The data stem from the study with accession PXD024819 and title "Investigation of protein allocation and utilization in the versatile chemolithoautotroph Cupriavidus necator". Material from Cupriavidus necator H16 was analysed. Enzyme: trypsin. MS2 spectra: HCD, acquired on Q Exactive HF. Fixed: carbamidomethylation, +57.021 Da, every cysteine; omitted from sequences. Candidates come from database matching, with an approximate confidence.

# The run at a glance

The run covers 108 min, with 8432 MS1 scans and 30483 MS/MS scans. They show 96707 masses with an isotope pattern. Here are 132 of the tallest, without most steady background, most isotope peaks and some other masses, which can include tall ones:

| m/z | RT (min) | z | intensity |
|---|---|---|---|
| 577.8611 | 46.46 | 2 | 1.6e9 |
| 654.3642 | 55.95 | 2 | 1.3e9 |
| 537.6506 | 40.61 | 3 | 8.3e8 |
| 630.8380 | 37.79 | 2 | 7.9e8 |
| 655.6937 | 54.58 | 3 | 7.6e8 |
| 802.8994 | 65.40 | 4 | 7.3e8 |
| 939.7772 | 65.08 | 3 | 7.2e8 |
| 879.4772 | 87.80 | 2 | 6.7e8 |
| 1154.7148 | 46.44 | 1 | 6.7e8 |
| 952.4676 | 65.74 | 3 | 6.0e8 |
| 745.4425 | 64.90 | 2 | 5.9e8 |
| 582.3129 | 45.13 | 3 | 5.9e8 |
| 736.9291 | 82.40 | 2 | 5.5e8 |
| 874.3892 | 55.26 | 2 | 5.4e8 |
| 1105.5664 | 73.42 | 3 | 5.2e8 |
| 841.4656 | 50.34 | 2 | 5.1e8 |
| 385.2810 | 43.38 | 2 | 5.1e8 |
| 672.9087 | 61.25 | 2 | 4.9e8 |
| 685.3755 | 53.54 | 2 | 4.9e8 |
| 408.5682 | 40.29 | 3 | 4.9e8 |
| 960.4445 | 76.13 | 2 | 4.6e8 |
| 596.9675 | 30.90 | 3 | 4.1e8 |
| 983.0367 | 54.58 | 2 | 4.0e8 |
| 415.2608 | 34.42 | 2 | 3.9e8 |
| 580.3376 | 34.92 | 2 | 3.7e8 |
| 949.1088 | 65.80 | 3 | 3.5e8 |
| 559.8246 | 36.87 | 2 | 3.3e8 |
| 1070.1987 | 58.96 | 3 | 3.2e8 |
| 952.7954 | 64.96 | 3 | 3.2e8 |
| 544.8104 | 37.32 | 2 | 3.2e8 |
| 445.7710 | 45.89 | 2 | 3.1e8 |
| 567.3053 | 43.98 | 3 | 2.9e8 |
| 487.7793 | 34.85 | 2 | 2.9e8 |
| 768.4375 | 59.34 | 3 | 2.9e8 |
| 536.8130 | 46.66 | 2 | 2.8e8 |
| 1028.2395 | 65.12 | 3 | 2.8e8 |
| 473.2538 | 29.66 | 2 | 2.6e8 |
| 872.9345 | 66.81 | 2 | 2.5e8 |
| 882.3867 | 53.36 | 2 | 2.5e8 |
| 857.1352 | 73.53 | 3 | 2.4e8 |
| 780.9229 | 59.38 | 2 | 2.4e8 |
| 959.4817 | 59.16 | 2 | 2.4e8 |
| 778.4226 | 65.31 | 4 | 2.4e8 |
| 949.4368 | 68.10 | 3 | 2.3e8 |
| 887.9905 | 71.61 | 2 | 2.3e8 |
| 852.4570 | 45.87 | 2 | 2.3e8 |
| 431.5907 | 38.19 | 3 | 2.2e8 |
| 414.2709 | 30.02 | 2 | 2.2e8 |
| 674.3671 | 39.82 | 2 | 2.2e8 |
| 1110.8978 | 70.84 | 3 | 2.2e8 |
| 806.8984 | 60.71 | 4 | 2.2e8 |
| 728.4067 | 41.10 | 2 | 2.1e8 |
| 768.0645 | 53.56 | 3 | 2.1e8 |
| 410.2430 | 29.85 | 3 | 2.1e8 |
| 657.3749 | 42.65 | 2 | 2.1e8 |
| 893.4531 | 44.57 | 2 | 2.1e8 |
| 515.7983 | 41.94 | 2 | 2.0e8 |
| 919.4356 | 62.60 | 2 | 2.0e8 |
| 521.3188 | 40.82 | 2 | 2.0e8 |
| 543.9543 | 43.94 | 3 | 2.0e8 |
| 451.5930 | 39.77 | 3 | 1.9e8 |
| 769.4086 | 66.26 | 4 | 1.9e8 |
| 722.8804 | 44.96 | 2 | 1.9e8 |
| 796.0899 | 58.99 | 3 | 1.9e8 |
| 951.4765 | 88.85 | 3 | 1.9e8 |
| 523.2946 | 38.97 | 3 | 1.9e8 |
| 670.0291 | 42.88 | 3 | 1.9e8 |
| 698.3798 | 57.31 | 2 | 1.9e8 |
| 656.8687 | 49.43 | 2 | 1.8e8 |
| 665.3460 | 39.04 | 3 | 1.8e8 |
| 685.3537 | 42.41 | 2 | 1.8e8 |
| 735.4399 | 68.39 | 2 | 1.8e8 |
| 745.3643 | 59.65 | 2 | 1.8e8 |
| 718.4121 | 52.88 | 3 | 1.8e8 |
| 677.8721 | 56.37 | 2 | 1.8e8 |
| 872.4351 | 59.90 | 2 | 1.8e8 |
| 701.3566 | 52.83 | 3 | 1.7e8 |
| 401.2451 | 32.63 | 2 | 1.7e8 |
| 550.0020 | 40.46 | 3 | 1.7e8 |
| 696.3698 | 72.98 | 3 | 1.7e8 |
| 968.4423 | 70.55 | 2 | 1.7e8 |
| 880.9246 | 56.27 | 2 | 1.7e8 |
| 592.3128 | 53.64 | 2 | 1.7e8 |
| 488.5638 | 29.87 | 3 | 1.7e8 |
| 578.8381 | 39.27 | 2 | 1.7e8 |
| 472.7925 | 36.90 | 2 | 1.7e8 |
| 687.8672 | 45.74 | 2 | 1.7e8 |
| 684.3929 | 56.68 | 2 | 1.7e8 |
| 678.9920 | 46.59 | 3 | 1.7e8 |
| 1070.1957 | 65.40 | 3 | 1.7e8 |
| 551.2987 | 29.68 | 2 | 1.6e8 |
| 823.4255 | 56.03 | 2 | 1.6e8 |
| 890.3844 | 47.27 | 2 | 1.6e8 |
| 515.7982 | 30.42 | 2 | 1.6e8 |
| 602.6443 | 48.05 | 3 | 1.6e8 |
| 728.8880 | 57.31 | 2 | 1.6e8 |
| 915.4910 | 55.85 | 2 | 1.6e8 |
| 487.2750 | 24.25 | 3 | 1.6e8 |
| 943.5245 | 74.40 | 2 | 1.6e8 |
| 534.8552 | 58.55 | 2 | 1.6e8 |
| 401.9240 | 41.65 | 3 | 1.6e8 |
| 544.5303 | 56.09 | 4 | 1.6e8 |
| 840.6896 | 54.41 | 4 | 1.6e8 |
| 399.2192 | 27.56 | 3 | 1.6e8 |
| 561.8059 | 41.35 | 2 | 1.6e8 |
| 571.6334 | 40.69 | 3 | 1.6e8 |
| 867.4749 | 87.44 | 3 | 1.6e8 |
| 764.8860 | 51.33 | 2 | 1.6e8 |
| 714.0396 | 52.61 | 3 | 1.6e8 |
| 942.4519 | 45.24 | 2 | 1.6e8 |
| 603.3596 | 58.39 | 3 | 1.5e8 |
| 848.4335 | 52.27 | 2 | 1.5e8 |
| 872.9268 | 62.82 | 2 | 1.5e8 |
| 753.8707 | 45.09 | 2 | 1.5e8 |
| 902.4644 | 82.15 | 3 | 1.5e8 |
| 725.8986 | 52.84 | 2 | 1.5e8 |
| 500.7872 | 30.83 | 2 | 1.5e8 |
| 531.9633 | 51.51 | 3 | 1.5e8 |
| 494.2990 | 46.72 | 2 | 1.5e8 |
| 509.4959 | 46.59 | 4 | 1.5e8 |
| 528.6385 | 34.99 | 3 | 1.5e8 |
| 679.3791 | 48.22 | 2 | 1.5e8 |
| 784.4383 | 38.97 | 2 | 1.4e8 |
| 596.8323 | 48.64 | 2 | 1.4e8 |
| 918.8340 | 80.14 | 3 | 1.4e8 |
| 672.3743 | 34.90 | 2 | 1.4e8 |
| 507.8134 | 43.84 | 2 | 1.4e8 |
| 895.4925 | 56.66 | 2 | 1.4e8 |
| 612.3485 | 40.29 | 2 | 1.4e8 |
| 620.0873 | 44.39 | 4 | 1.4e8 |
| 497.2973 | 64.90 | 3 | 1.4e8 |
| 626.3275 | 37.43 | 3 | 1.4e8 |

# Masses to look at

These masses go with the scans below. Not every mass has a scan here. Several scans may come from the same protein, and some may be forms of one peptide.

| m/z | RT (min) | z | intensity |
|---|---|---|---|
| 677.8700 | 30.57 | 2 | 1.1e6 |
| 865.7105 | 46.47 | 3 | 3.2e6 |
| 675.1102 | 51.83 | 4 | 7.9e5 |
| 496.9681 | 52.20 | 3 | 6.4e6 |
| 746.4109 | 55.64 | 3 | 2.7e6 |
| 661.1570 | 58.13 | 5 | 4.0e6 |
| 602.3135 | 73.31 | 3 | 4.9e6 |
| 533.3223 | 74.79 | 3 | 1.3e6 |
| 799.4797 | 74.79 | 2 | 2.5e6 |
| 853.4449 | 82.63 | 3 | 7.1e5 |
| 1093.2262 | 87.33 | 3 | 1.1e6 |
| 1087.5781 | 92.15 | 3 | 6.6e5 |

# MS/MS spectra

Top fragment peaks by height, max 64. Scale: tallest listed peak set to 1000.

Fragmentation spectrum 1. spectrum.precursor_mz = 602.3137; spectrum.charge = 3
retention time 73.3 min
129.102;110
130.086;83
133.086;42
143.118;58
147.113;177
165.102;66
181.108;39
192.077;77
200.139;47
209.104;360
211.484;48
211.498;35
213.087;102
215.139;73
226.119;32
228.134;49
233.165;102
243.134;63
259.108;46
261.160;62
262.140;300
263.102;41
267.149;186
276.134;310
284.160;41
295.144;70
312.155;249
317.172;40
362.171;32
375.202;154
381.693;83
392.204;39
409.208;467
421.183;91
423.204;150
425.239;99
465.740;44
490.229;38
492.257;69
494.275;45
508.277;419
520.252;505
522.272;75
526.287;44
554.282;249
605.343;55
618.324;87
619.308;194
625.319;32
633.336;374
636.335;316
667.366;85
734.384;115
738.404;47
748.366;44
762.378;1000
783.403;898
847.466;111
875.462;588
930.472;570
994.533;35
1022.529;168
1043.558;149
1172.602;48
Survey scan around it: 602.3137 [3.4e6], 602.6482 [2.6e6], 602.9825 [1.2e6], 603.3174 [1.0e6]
Best hit: AHPDVLELFFQVFDK 99%
Source protein: ATP-dependent protease Clp, ATPase subunit (clpB2, Q0JYG4)
Annotated peaks: b7 at 762.378, y6 at 783.403, b8 at 875.462, y7 at 930.472, b5 at 520.252, y3 at 409.208, y4 at 508.277, b6 at 633.336, b2 at 209.104, y5 at 636.335, int(FQ) at 276.134, y2 at 262.140, int(PDVLE) at 554.282, int(PDV) at 312.155, y5-NH3 at 619.308, int(FF-CO) at 267.149, y1 at 147.113, b9 at 1022.529, int(FQV) at 375.202, int(FFQ) at 423.204, y8 at 1043.558, a7 at 734.384, a8 at 847.466, y1-H2O at 129.102, int(PD) at 213.087, int(LF-CO) at 233.165, int(PDVL) at 425.239, b4 at 421.183, y5-H2O at 618.324, int(PDVLEL) at 667.366, y1-NH3 at 130.086, b7++ at 381.693, int(FFQV) at 522.272, int(LE-CO) at 215.139, int(FF) at 295.144, a5 at 492.257, int(LE) at 243.134, int(LF) at 261.160, a6 at 605.343, int(QV) at 228.134, y9 at 1172.602, int(QV-CO) at 200.139, y7++ at 465.740, int(FD) at 263.102, b6++ at 317.172, a2 at 181.108, y6++ at 392.204, int(QVFD) at 490.229, a9 at 994.533, int(VFD) at 362.171

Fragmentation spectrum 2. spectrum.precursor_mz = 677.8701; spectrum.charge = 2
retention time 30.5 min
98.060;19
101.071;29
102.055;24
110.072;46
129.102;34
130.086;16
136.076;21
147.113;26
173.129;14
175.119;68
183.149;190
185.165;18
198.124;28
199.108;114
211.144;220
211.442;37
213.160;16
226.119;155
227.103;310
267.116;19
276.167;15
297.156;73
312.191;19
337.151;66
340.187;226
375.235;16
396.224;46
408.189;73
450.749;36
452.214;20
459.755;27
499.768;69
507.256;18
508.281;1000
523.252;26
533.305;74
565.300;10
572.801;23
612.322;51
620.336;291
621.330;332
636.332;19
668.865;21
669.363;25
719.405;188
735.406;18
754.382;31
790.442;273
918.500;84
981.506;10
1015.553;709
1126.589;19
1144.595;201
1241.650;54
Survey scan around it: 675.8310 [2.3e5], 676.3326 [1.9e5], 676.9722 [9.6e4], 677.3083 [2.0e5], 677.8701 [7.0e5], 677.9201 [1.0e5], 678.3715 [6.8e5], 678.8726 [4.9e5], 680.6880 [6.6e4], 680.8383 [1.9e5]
Best hit: IPEPQAVSGTVTR 99%
Source protein: Dyp-type peroxidase (H16_B0946, Q0K2N7)
Annotated peaks: y10++ at 508.281, y10 at 1015.553, y12++ at 621.330, int(PE) at 227.103, y6 at 620.336, y8 at 790.442, b3 at 340.187, b2 at 211.144, y11 at 1144.595, a2 at 183.149, y7 at 719.405, int(PQ) at 226.119, int(PE-CO) at 199.108, y9 at 918.500, y5 at 533.305, int(PQA) at 297.156, y10-NH3++ at 499.768, y1 at 175.119, y12 at 1241.650, y12-H2O++ at 612.322, int(PQAV) at 396.224, y9-H2O++ at 450.749, immonium Q at 101.071, int(PQ-CO) at 198.124, y9++ at 459.755, int(PEPQA) at 523.252, p-NH3++ at 669.363, immonium E at 102.055, y11++ at 572.801, p-H2O++ at 668.865, int(PEPQ) at 452.214, y11-H2O at 1126.589, b6 at 636.332, a3 at 312.191, b7 at 735.406, y3 at 375.235, y2 at 276.167, b5 at 565.300

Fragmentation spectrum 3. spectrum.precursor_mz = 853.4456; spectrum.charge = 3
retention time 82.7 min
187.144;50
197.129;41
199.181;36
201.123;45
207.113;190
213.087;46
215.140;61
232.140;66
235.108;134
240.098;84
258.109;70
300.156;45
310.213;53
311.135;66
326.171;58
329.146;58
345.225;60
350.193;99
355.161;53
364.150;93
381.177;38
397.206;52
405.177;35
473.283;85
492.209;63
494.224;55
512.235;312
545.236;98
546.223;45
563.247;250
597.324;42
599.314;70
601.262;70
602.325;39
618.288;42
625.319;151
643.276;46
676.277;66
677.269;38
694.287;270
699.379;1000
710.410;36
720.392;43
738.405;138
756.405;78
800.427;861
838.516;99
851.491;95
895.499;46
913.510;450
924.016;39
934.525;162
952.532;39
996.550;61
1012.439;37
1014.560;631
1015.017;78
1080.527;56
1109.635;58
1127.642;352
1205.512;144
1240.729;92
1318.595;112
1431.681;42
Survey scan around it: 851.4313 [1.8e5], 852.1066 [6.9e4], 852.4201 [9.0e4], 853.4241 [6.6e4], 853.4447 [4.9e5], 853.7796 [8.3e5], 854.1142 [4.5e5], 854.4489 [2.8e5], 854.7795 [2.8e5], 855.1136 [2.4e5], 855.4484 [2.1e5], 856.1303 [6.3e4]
Best hit: SFEQAMPDLADLLLTLTPEQIGR 99%
Source protein: Lipoprotein (E6A55_01320, A0AAE5ZA10)
Annotated peaks: y6 at 699.379, y7 at 800.427, y9 at 1014.560, y8 at 913.510, y10 at 1127.642, int(PDLAD) at 512.235, b6 at 694.287, b5 at 563.247, a2 at 207.113, int(PDLADL) at 625.319, b11 at 1205.512, b2 at 235.108, b12 at 1318.595, y6++ at 350.193, b5-H2O at 545.236, b3 at 364.150, y11 at 1240.729, y4 at 473.283, int(EQ-H2O) at 240.098, int(EQ) at 258.109, y2 at 232.140, b6-H2O at 676.277, int(EQA-H2O) at 311.135, b4 at 492.209, int(LT) at 215.140, y9-H2O at 996.550, y3 at 345.225, int(PDL) at 326.171, y10-H2O at 1109.635, int(EQA) at 329.146, int(PEQ) at 355.161, int(PDLA) at 397.206, int(LT-CO) at 187.144, int(PD) at 213.087, y8-H2O at 895.499, int(DLA) at 300.156, b5-NH3 at 546.223, b13 at 1431.681, int(LT-H2O) at 197.129, y5 at 602.325, y17-H2O++ at 924.016, int(FEQ) at 405.177

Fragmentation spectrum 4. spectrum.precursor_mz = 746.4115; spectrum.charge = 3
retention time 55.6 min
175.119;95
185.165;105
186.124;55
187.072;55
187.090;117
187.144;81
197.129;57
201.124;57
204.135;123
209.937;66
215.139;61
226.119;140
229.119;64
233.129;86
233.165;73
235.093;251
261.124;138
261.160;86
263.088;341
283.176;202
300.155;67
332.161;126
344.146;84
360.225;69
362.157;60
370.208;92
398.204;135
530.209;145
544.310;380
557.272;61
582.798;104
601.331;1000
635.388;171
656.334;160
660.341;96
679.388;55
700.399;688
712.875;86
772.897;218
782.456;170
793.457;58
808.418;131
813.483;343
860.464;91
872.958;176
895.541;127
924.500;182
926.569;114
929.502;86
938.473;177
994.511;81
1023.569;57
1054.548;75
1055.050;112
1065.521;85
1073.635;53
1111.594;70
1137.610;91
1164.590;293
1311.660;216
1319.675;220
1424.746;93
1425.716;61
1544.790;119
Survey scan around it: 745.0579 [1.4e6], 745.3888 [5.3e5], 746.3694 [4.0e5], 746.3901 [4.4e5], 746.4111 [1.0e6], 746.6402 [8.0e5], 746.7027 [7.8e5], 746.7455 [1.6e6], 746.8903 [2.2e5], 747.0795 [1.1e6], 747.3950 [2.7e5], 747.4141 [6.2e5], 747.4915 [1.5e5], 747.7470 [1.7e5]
Best hit: ADLDDPGKPVGVFLLVGPSGVGK 99%
Source protein: ATP-dependent protease Clp, ATPase subunit (clpB2, Q0JYG4)
Annotated peaks: y7 at 601.331, y8 at 700.399, y6 at 544.310, y9 at 813.483, b12 at 1164.590, b13 at 1311.660, int(PGK) at 283.176, b13++ at 656.334, b5 at 530.209, int(DPGK) at 398.204, y2 at 204.135, y10 at 926.569, b12++ at 582.798, b14 at 1424.746, b14++ at 712.875, int(FL) at 261.160, b11 at 1065.521, int(DLD) at 344.146, int(FL-CO) at 233.165, y4 at 360.225, b3 at 300.155, int(DL) at 229.119, int(DL-CO) at 201.124, int(PV) at 197.129, b2 at 187.072, y2-H2O at 186.124, y11 at 1073.635
Looks chimeric with: EGGLNVMQLYLTR [z=2] - y1 at 175.119, y6 at 793.457, y7 at 924.500, y8 at 1023.569, y9 at 1137.610, b12 at 1319.675

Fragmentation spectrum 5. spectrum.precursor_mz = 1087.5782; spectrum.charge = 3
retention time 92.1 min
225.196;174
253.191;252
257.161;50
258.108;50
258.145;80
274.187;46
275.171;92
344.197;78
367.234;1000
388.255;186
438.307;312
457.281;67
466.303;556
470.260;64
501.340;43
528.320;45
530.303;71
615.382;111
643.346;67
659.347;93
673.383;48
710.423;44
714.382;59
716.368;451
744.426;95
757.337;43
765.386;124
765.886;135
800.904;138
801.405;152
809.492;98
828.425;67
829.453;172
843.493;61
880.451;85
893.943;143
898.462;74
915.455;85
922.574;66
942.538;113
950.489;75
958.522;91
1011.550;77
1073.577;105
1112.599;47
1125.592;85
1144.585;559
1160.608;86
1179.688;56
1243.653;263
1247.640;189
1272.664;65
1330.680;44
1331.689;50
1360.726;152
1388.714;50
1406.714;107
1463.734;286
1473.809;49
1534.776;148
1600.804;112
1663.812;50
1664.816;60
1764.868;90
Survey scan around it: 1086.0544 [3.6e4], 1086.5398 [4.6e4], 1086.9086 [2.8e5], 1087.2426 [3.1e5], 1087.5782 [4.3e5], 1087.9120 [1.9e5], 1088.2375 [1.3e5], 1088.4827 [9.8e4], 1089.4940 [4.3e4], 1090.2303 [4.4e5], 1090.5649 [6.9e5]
Best hit: TPALSPNFSPLFQEAWLLSSMLLGEQQVR isolated at M+1 90%
Source protein: ATP-dependent protease Clp, ATPase subunit (clpB2, Q0JYG4)
Annotated peaks: y6 at 716.368, y11 at 1247.640, y7 at 829.453, y12 at 1360.726, y8 at 942.538, b15 at 1600.804, y9 at 1073.577, y5 at 659.347, y10 at 1160.608, b9 at 915.455, b11 at 1125.592, y4 at 530.303, b8 at 828.425, b12 at 1272.664, b5 at 470.260, y2-NH3 at 257.161, y13 at 1473.809, y2 at 274.187

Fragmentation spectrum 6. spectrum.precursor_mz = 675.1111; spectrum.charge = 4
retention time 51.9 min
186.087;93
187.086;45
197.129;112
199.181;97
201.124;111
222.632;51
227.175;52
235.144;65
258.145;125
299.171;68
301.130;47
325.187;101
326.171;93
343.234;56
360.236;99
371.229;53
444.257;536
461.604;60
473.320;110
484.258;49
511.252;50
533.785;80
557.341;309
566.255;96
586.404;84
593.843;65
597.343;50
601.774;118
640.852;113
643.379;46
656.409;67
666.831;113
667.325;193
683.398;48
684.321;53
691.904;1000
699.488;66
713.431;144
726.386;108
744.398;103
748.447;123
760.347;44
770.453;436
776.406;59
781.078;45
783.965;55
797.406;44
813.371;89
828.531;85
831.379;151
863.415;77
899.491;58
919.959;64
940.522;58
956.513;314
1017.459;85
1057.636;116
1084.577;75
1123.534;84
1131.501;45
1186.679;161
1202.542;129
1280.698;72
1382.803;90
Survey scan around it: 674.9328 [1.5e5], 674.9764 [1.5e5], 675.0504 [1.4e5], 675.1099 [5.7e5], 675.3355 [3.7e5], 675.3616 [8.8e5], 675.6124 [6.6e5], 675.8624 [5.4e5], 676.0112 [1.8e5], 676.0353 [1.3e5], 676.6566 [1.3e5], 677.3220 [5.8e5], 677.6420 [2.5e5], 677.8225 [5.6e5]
Best hit: YLHNMTAWNALPVETQELIIGRK 99%
Source protein: Dyp-type peroxidase (H16_B0946, Q0K2N7)
Annotated peaks: y12++ at 691.904, y10 at 1186.679, b7 at 831.379, b10 at 1202.542, y13++ at 748.447, b10++ at 601.774, y9 at 1057.636, y4 at 473.320, y3 at 360.236, b9++ at 566.255, int(PVE) at 326.171, y12 at 1382.803, b7-H2O at 813.371, y7 at 828.531, b8 at 1017.459, y5 at 586.404, int(NAL) at 299.171, y6 at 699.488, y10++ at 593.843, y12+++ at 461.604, y14++ at 783.965, int(PVETQE) at 684.321, y11++ at 643.379, b9 at 1131.501, b6 at 760.347
Looks chimeric with: TVGIMLEPVQGEGGVIPATR [z=3] - b2 at 201.124, b3 at 258.145, b4 at 371.229, y4 at 444.257, y5 at 557.341, y6 at 656.409, y7 at 713.431, b7 at 744.398, y8 at 770.453, y9 at 899.491, b9 at 940.522, y10 at 956.513, y11 at 1084.577, y13 at 1280.698

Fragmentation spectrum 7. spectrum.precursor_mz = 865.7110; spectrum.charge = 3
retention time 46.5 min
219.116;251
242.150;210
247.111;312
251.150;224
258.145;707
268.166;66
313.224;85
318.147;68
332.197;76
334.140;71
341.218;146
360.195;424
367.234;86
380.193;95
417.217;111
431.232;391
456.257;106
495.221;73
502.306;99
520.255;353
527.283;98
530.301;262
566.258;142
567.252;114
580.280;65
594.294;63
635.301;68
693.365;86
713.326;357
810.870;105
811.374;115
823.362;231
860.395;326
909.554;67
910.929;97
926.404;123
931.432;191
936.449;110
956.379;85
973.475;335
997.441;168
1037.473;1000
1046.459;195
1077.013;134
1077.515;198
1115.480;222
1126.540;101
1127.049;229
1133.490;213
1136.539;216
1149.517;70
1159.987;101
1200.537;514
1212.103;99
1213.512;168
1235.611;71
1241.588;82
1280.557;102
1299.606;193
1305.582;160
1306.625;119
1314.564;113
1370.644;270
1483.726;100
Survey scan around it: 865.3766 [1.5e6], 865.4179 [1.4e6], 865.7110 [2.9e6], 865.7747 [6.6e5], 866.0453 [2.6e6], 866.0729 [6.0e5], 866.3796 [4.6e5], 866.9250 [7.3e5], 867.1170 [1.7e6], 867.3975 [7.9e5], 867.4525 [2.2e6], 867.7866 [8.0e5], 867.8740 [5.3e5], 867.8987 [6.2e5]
Best hit: no peptide assigned

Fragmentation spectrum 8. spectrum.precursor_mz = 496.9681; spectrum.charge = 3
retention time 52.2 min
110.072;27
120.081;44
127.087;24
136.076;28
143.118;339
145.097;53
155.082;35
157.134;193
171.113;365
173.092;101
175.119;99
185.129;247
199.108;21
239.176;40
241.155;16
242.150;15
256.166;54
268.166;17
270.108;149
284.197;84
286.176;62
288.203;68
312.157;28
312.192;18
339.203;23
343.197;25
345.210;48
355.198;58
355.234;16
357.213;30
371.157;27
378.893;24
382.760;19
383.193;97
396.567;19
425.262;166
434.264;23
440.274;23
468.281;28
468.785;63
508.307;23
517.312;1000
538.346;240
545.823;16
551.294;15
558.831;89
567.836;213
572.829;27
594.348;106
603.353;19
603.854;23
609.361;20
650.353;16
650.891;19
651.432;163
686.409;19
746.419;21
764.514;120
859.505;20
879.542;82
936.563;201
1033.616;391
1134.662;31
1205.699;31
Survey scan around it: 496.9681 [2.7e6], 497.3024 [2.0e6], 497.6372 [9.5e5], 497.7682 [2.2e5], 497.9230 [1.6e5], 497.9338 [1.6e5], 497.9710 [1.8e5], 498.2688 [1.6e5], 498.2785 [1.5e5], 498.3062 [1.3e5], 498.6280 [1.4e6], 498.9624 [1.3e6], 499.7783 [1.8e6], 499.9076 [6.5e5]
Best hit: VAIATPGDLLLHIR 99%
Source protein: Dyp-type peroxidase (H16_B0946, Q0K2N7)
Annotated peaks: y9++ at 517.312, y9 at 1033.616, b2 at 171.113, a2 at 143.118, int(AI) at 185.129, y4 at 538.346, y10++ at 567.836, y8 at 936.563, int(AI-CO) at 157.134, y3 at 425.262, y5 at 651.432, int(PGD) at 270.108, y6 at 764.514, y11-H2O++ at 594.348, int(AT) at 173.092, y1 at 175.119, int(PGDL) at 383.193, y10-H2O++ at 558.831, b3 at 284.197, y7 at 879.542, y2 at 288.203, y8++ at 468.785, int(IAT) at 286.176, int(AIA) at 256.166, int(AT-CO) at 145.097, int(PG) at 155.082, y10 at 1134.662, y11 at 1205.699, int(AIAT) at 357.213, int(TPGD) at 371.157, immonium H at 110.072, int(PG-CO) at 127.087, y7++ at 440.274, y11++ isotope at 603.854, y9-H2O++ at 508.307, int(TP) at 199.108, int(PGDLLL) at 609.361, y13-H2O++ at 686.409, y6++ at 382.760, y11++ at 603.353, y12-H2O++ at 650.891, int(IAT-H2O) at 268.166, b4 at 355.234

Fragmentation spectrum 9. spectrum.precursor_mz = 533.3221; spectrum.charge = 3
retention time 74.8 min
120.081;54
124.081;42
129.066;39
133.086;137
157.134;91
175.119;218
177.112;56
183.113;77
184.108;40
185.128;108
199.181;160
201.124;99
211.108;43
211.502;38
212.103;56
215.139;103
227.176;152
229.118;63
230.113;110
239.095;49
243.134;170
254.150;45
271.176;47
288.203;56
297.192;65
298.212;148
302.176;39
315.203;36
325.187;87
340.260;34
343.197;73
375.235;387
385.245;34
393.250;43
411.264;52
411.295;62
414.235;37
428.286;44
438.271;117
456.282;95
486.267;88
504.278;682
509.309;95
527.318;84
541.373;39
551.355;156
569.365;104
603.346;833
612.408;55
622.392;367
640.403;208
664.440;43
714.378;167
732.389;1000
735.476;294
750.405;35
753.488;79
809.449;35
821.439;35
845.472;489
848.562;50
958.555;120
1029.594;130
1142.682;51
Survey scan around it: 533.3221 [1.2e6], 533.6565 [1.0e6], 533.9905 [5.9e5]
Best hit: AGTLLLALLEVESLR 99%
Source protein: ATP-dependent protease Clp, ATPase subunit (clpB2, Q0JYG4)
Annotated peaks: y6 at 732.389, y5 at 603.346, y4 at 504.278, y7 at 845.472, y3 at 375.235, b7-H2O at 622.392, b8-H2O at 735.476, y1 at 175.119, b7 at 640.403, int(LE) at 243.134, y6-H2O at 714.378, int(LL-CO) at 199.181, b6-H2O at 551.355, int(LL) at 227.176, int(LLA) at 298.212, y9 at 1029.594, y8 at 958.555, b5-H2O at 438.271, b3 at 230.113, int(LA) at 185.128, b6 at 569.365, int(TL) at 215.139, int(SL) at 201.124, b5 at 456.282, int(LA-CO) at 157.134, y4-H2O at 486.267, b4-H2O at 325.187, p-H2O+++ at 527.318, b8 at 753.488, int(SL-H2O) at 183.113, b4 at 343.197, int(EV) at 229.118, int(LLLA) at 411.295, y2 at 288.203, b3-H2O at 212.103, a7 at 612.408, y10 at 1142.682, b9-H2O at 848.562, y2-NH3 at 271.176, a5 at 428.286, int(EV-H2O) at 211.108, a6 at 541.373, b2 at 129.066, y5++ at 302.176, y7-H2O++ at 414.235, a4 at 315.203, int(LLL) at 340.260, int(GTLL) at 385.245

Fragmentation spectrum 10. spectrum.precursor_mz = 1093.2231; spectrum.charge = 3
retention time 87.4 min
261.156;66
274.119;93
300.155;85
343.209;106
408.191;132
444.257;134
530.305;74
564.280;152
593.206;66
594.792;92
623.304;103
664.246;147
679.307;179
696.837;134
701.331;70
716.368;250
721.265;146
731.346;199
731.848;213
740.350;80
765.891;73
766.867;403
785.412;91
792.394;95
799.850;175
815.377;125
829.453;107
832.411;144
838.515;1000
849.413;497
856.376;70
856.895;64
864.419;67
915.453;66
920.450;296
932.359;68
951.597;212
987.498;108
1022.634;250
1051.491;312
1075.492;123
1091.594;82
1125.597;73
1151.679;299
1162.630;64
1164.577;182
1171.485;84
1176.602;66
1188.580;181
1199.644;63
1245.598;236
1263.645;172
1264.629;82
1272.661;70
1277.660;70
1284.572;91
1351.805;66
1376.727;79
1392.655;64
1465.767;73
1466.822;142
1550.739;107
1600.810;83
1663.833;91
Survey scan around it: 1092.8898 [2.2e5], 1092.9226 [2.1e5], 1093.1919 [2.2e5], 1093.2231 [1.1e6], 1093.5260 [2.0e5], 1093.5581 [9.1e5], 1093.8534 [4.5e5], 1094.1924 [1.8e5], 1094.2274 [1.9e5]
Best hit: TPALSPNFSPLFQ(+0.98)EAWLLSSM(+15.99)LLGEQQVR isolated at M+1 50%; else TPALSPNFSPLFQEAWLLSSM(+15.99)LLGEQQVR isolated at M+2 40%
Source protein: ATP-dependent protease Clp, ATPase subunit (clpB2, Q0JYG4)
Annotated peaks (top candidate): y6 at 716.368, y11 at 1263.645, y7 at 829.453, y12 at 1376.727, y4 at 530.305, b11 at 1125.597, b12 at 1272.661, y10 at 1176.602, b9 at 915.453, y11-CH4SO at 1199.644

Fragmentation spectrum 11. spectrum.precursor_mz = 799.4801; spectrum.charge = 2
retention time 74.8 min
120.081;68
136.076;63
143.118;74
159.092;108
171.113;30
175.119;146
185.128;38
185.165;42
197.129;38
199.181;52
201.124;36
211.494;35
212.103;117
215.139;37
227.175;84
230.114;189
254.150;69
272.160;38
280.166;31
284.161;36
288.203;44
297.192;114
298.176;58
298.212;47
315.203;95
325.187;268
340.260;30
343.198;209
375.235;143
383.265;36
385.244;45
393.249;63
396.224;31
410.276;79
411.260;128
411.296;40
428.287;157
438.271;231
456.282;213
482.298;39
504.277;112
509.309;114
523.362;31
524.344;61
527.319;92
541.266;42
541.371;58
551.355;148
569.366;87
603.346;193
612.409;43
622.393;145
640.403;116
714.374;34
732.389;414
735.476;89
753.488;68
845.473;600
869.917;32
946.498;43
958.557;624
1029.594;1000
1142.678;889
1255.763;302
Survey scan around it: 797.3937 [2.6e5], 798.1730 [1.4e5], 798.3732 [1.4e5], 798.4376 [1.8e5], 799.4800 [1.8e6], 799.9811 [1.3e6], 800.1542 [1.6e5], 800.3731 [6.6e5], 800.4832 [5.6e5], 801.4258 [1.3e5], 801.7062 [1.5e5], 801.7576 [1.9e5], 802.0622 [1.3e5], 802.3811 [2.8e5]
The same neutral mass as scan 9, at another charge and at about the same time. Recurring here: that scan's y3, y4, y5, y6, y7, y8, y9 and y10.
Best hit: AGTLLLALLEVESLR 99%
Source protein: ATP-dependent protease Clp, ATPase subunit (clpB2, Q0JYG4)
Annotated peaks: y9 at 1029.594, y10 at 1142.678, y8 at 958.557, y7 at 845.473, y6 at 732.389, y11 at 1255.763, b4-H2O at 325.187, b5-H2O at 438.271, b5 at 456.282, b4 at 343.198, y5 at 603.346, b3 at 230.114, a5 at 428.287, b6-H2O at 551.355, y1 at 175.119, b7-H2O at 622.393, y3 at 375.235, b3-H2O at 212.103, b7 at 640.403, y4 at 504.277, a4 at 315.203, b8-H2O at 735.476, b6 at 569.366, int(LL) at 227.175, int(GTL-H2O) at 254.150, b8 at 753.488, a6 at 541.371, int(LL-CO) at 199.181, int(LLA) at 298.212, int(GTLL) at 385.244, y2 at 288.203, a7 at 612.409, int(LLLA) at 411.296, int(GTL) at 272.160, int(LA) at 185.128, int(TL-H2O) at 197.129, int(TL) at 215.139, int(SL) at 201.124, y6-H2O at 714.374, int(LLL) at 340.260

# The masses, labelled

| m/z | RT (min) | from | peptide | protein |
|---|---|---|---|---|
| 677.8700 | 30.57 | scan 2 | IPEPQAVSGTVTR | Dyp-type peroxidase (Q0K2N7) |
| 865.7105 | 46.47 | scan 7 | unlabelled | - |
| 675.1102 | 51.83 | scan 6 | YLHNMTAWNALPVETQELIIGRK | Dyp-type peroxidase (Q0K2N7) |
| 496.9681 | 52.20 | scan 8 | VAIATPGDLLLHIR | Dyp-type peroxidase (Q0K2N7) |
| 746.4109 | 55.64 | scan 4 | ADLDDPGKPVGVFLLVGPSGVGK | clpB2 |
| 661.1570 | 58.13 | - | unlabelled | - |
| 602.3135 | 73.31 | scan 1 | AHPDVLELFFQVFDK | clpB2 |
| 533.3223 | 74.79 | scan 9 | AGTLLLALLEVESLR | clpB2 |
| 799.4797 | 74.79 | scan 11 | AGTLLLALLEVESLR | clpB2 |
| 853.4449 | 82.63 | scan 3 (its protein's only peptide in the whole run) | SFEQAMPDLADLLLTLTPEQIGR | Lipoprotein (A0AAE5ZA10) (rests on one peptide) |
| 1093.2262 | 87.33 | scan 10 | TPALSPNFSPLFQ(+0.98)EAWLLSSM(+15.99)LLGEQQVR isolated at M+1 (uncertain) | clpB2 |
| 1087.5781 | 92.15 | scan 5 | TPALSPNFSPLFQEAWLLSSMLLGEQQVR isolated at M+1 | clpB2 |

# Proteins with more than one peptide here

- Scans 1, 4, 5, 9, 10 and 11: 4 peptides of ATP-dependent protease Clp, ATPase subunit (clpB2, Q0JYG4). These scans cover residues 84-127, 626-648 and 719-733 of its 906 residues.
- Scans 2, 6 and 8: 3 peptides of Dyp-type peroxidase (H16_B0946, Q0K2N7). These scans cover residues 5-17, 94-107 and 185-207 of its 318 residues.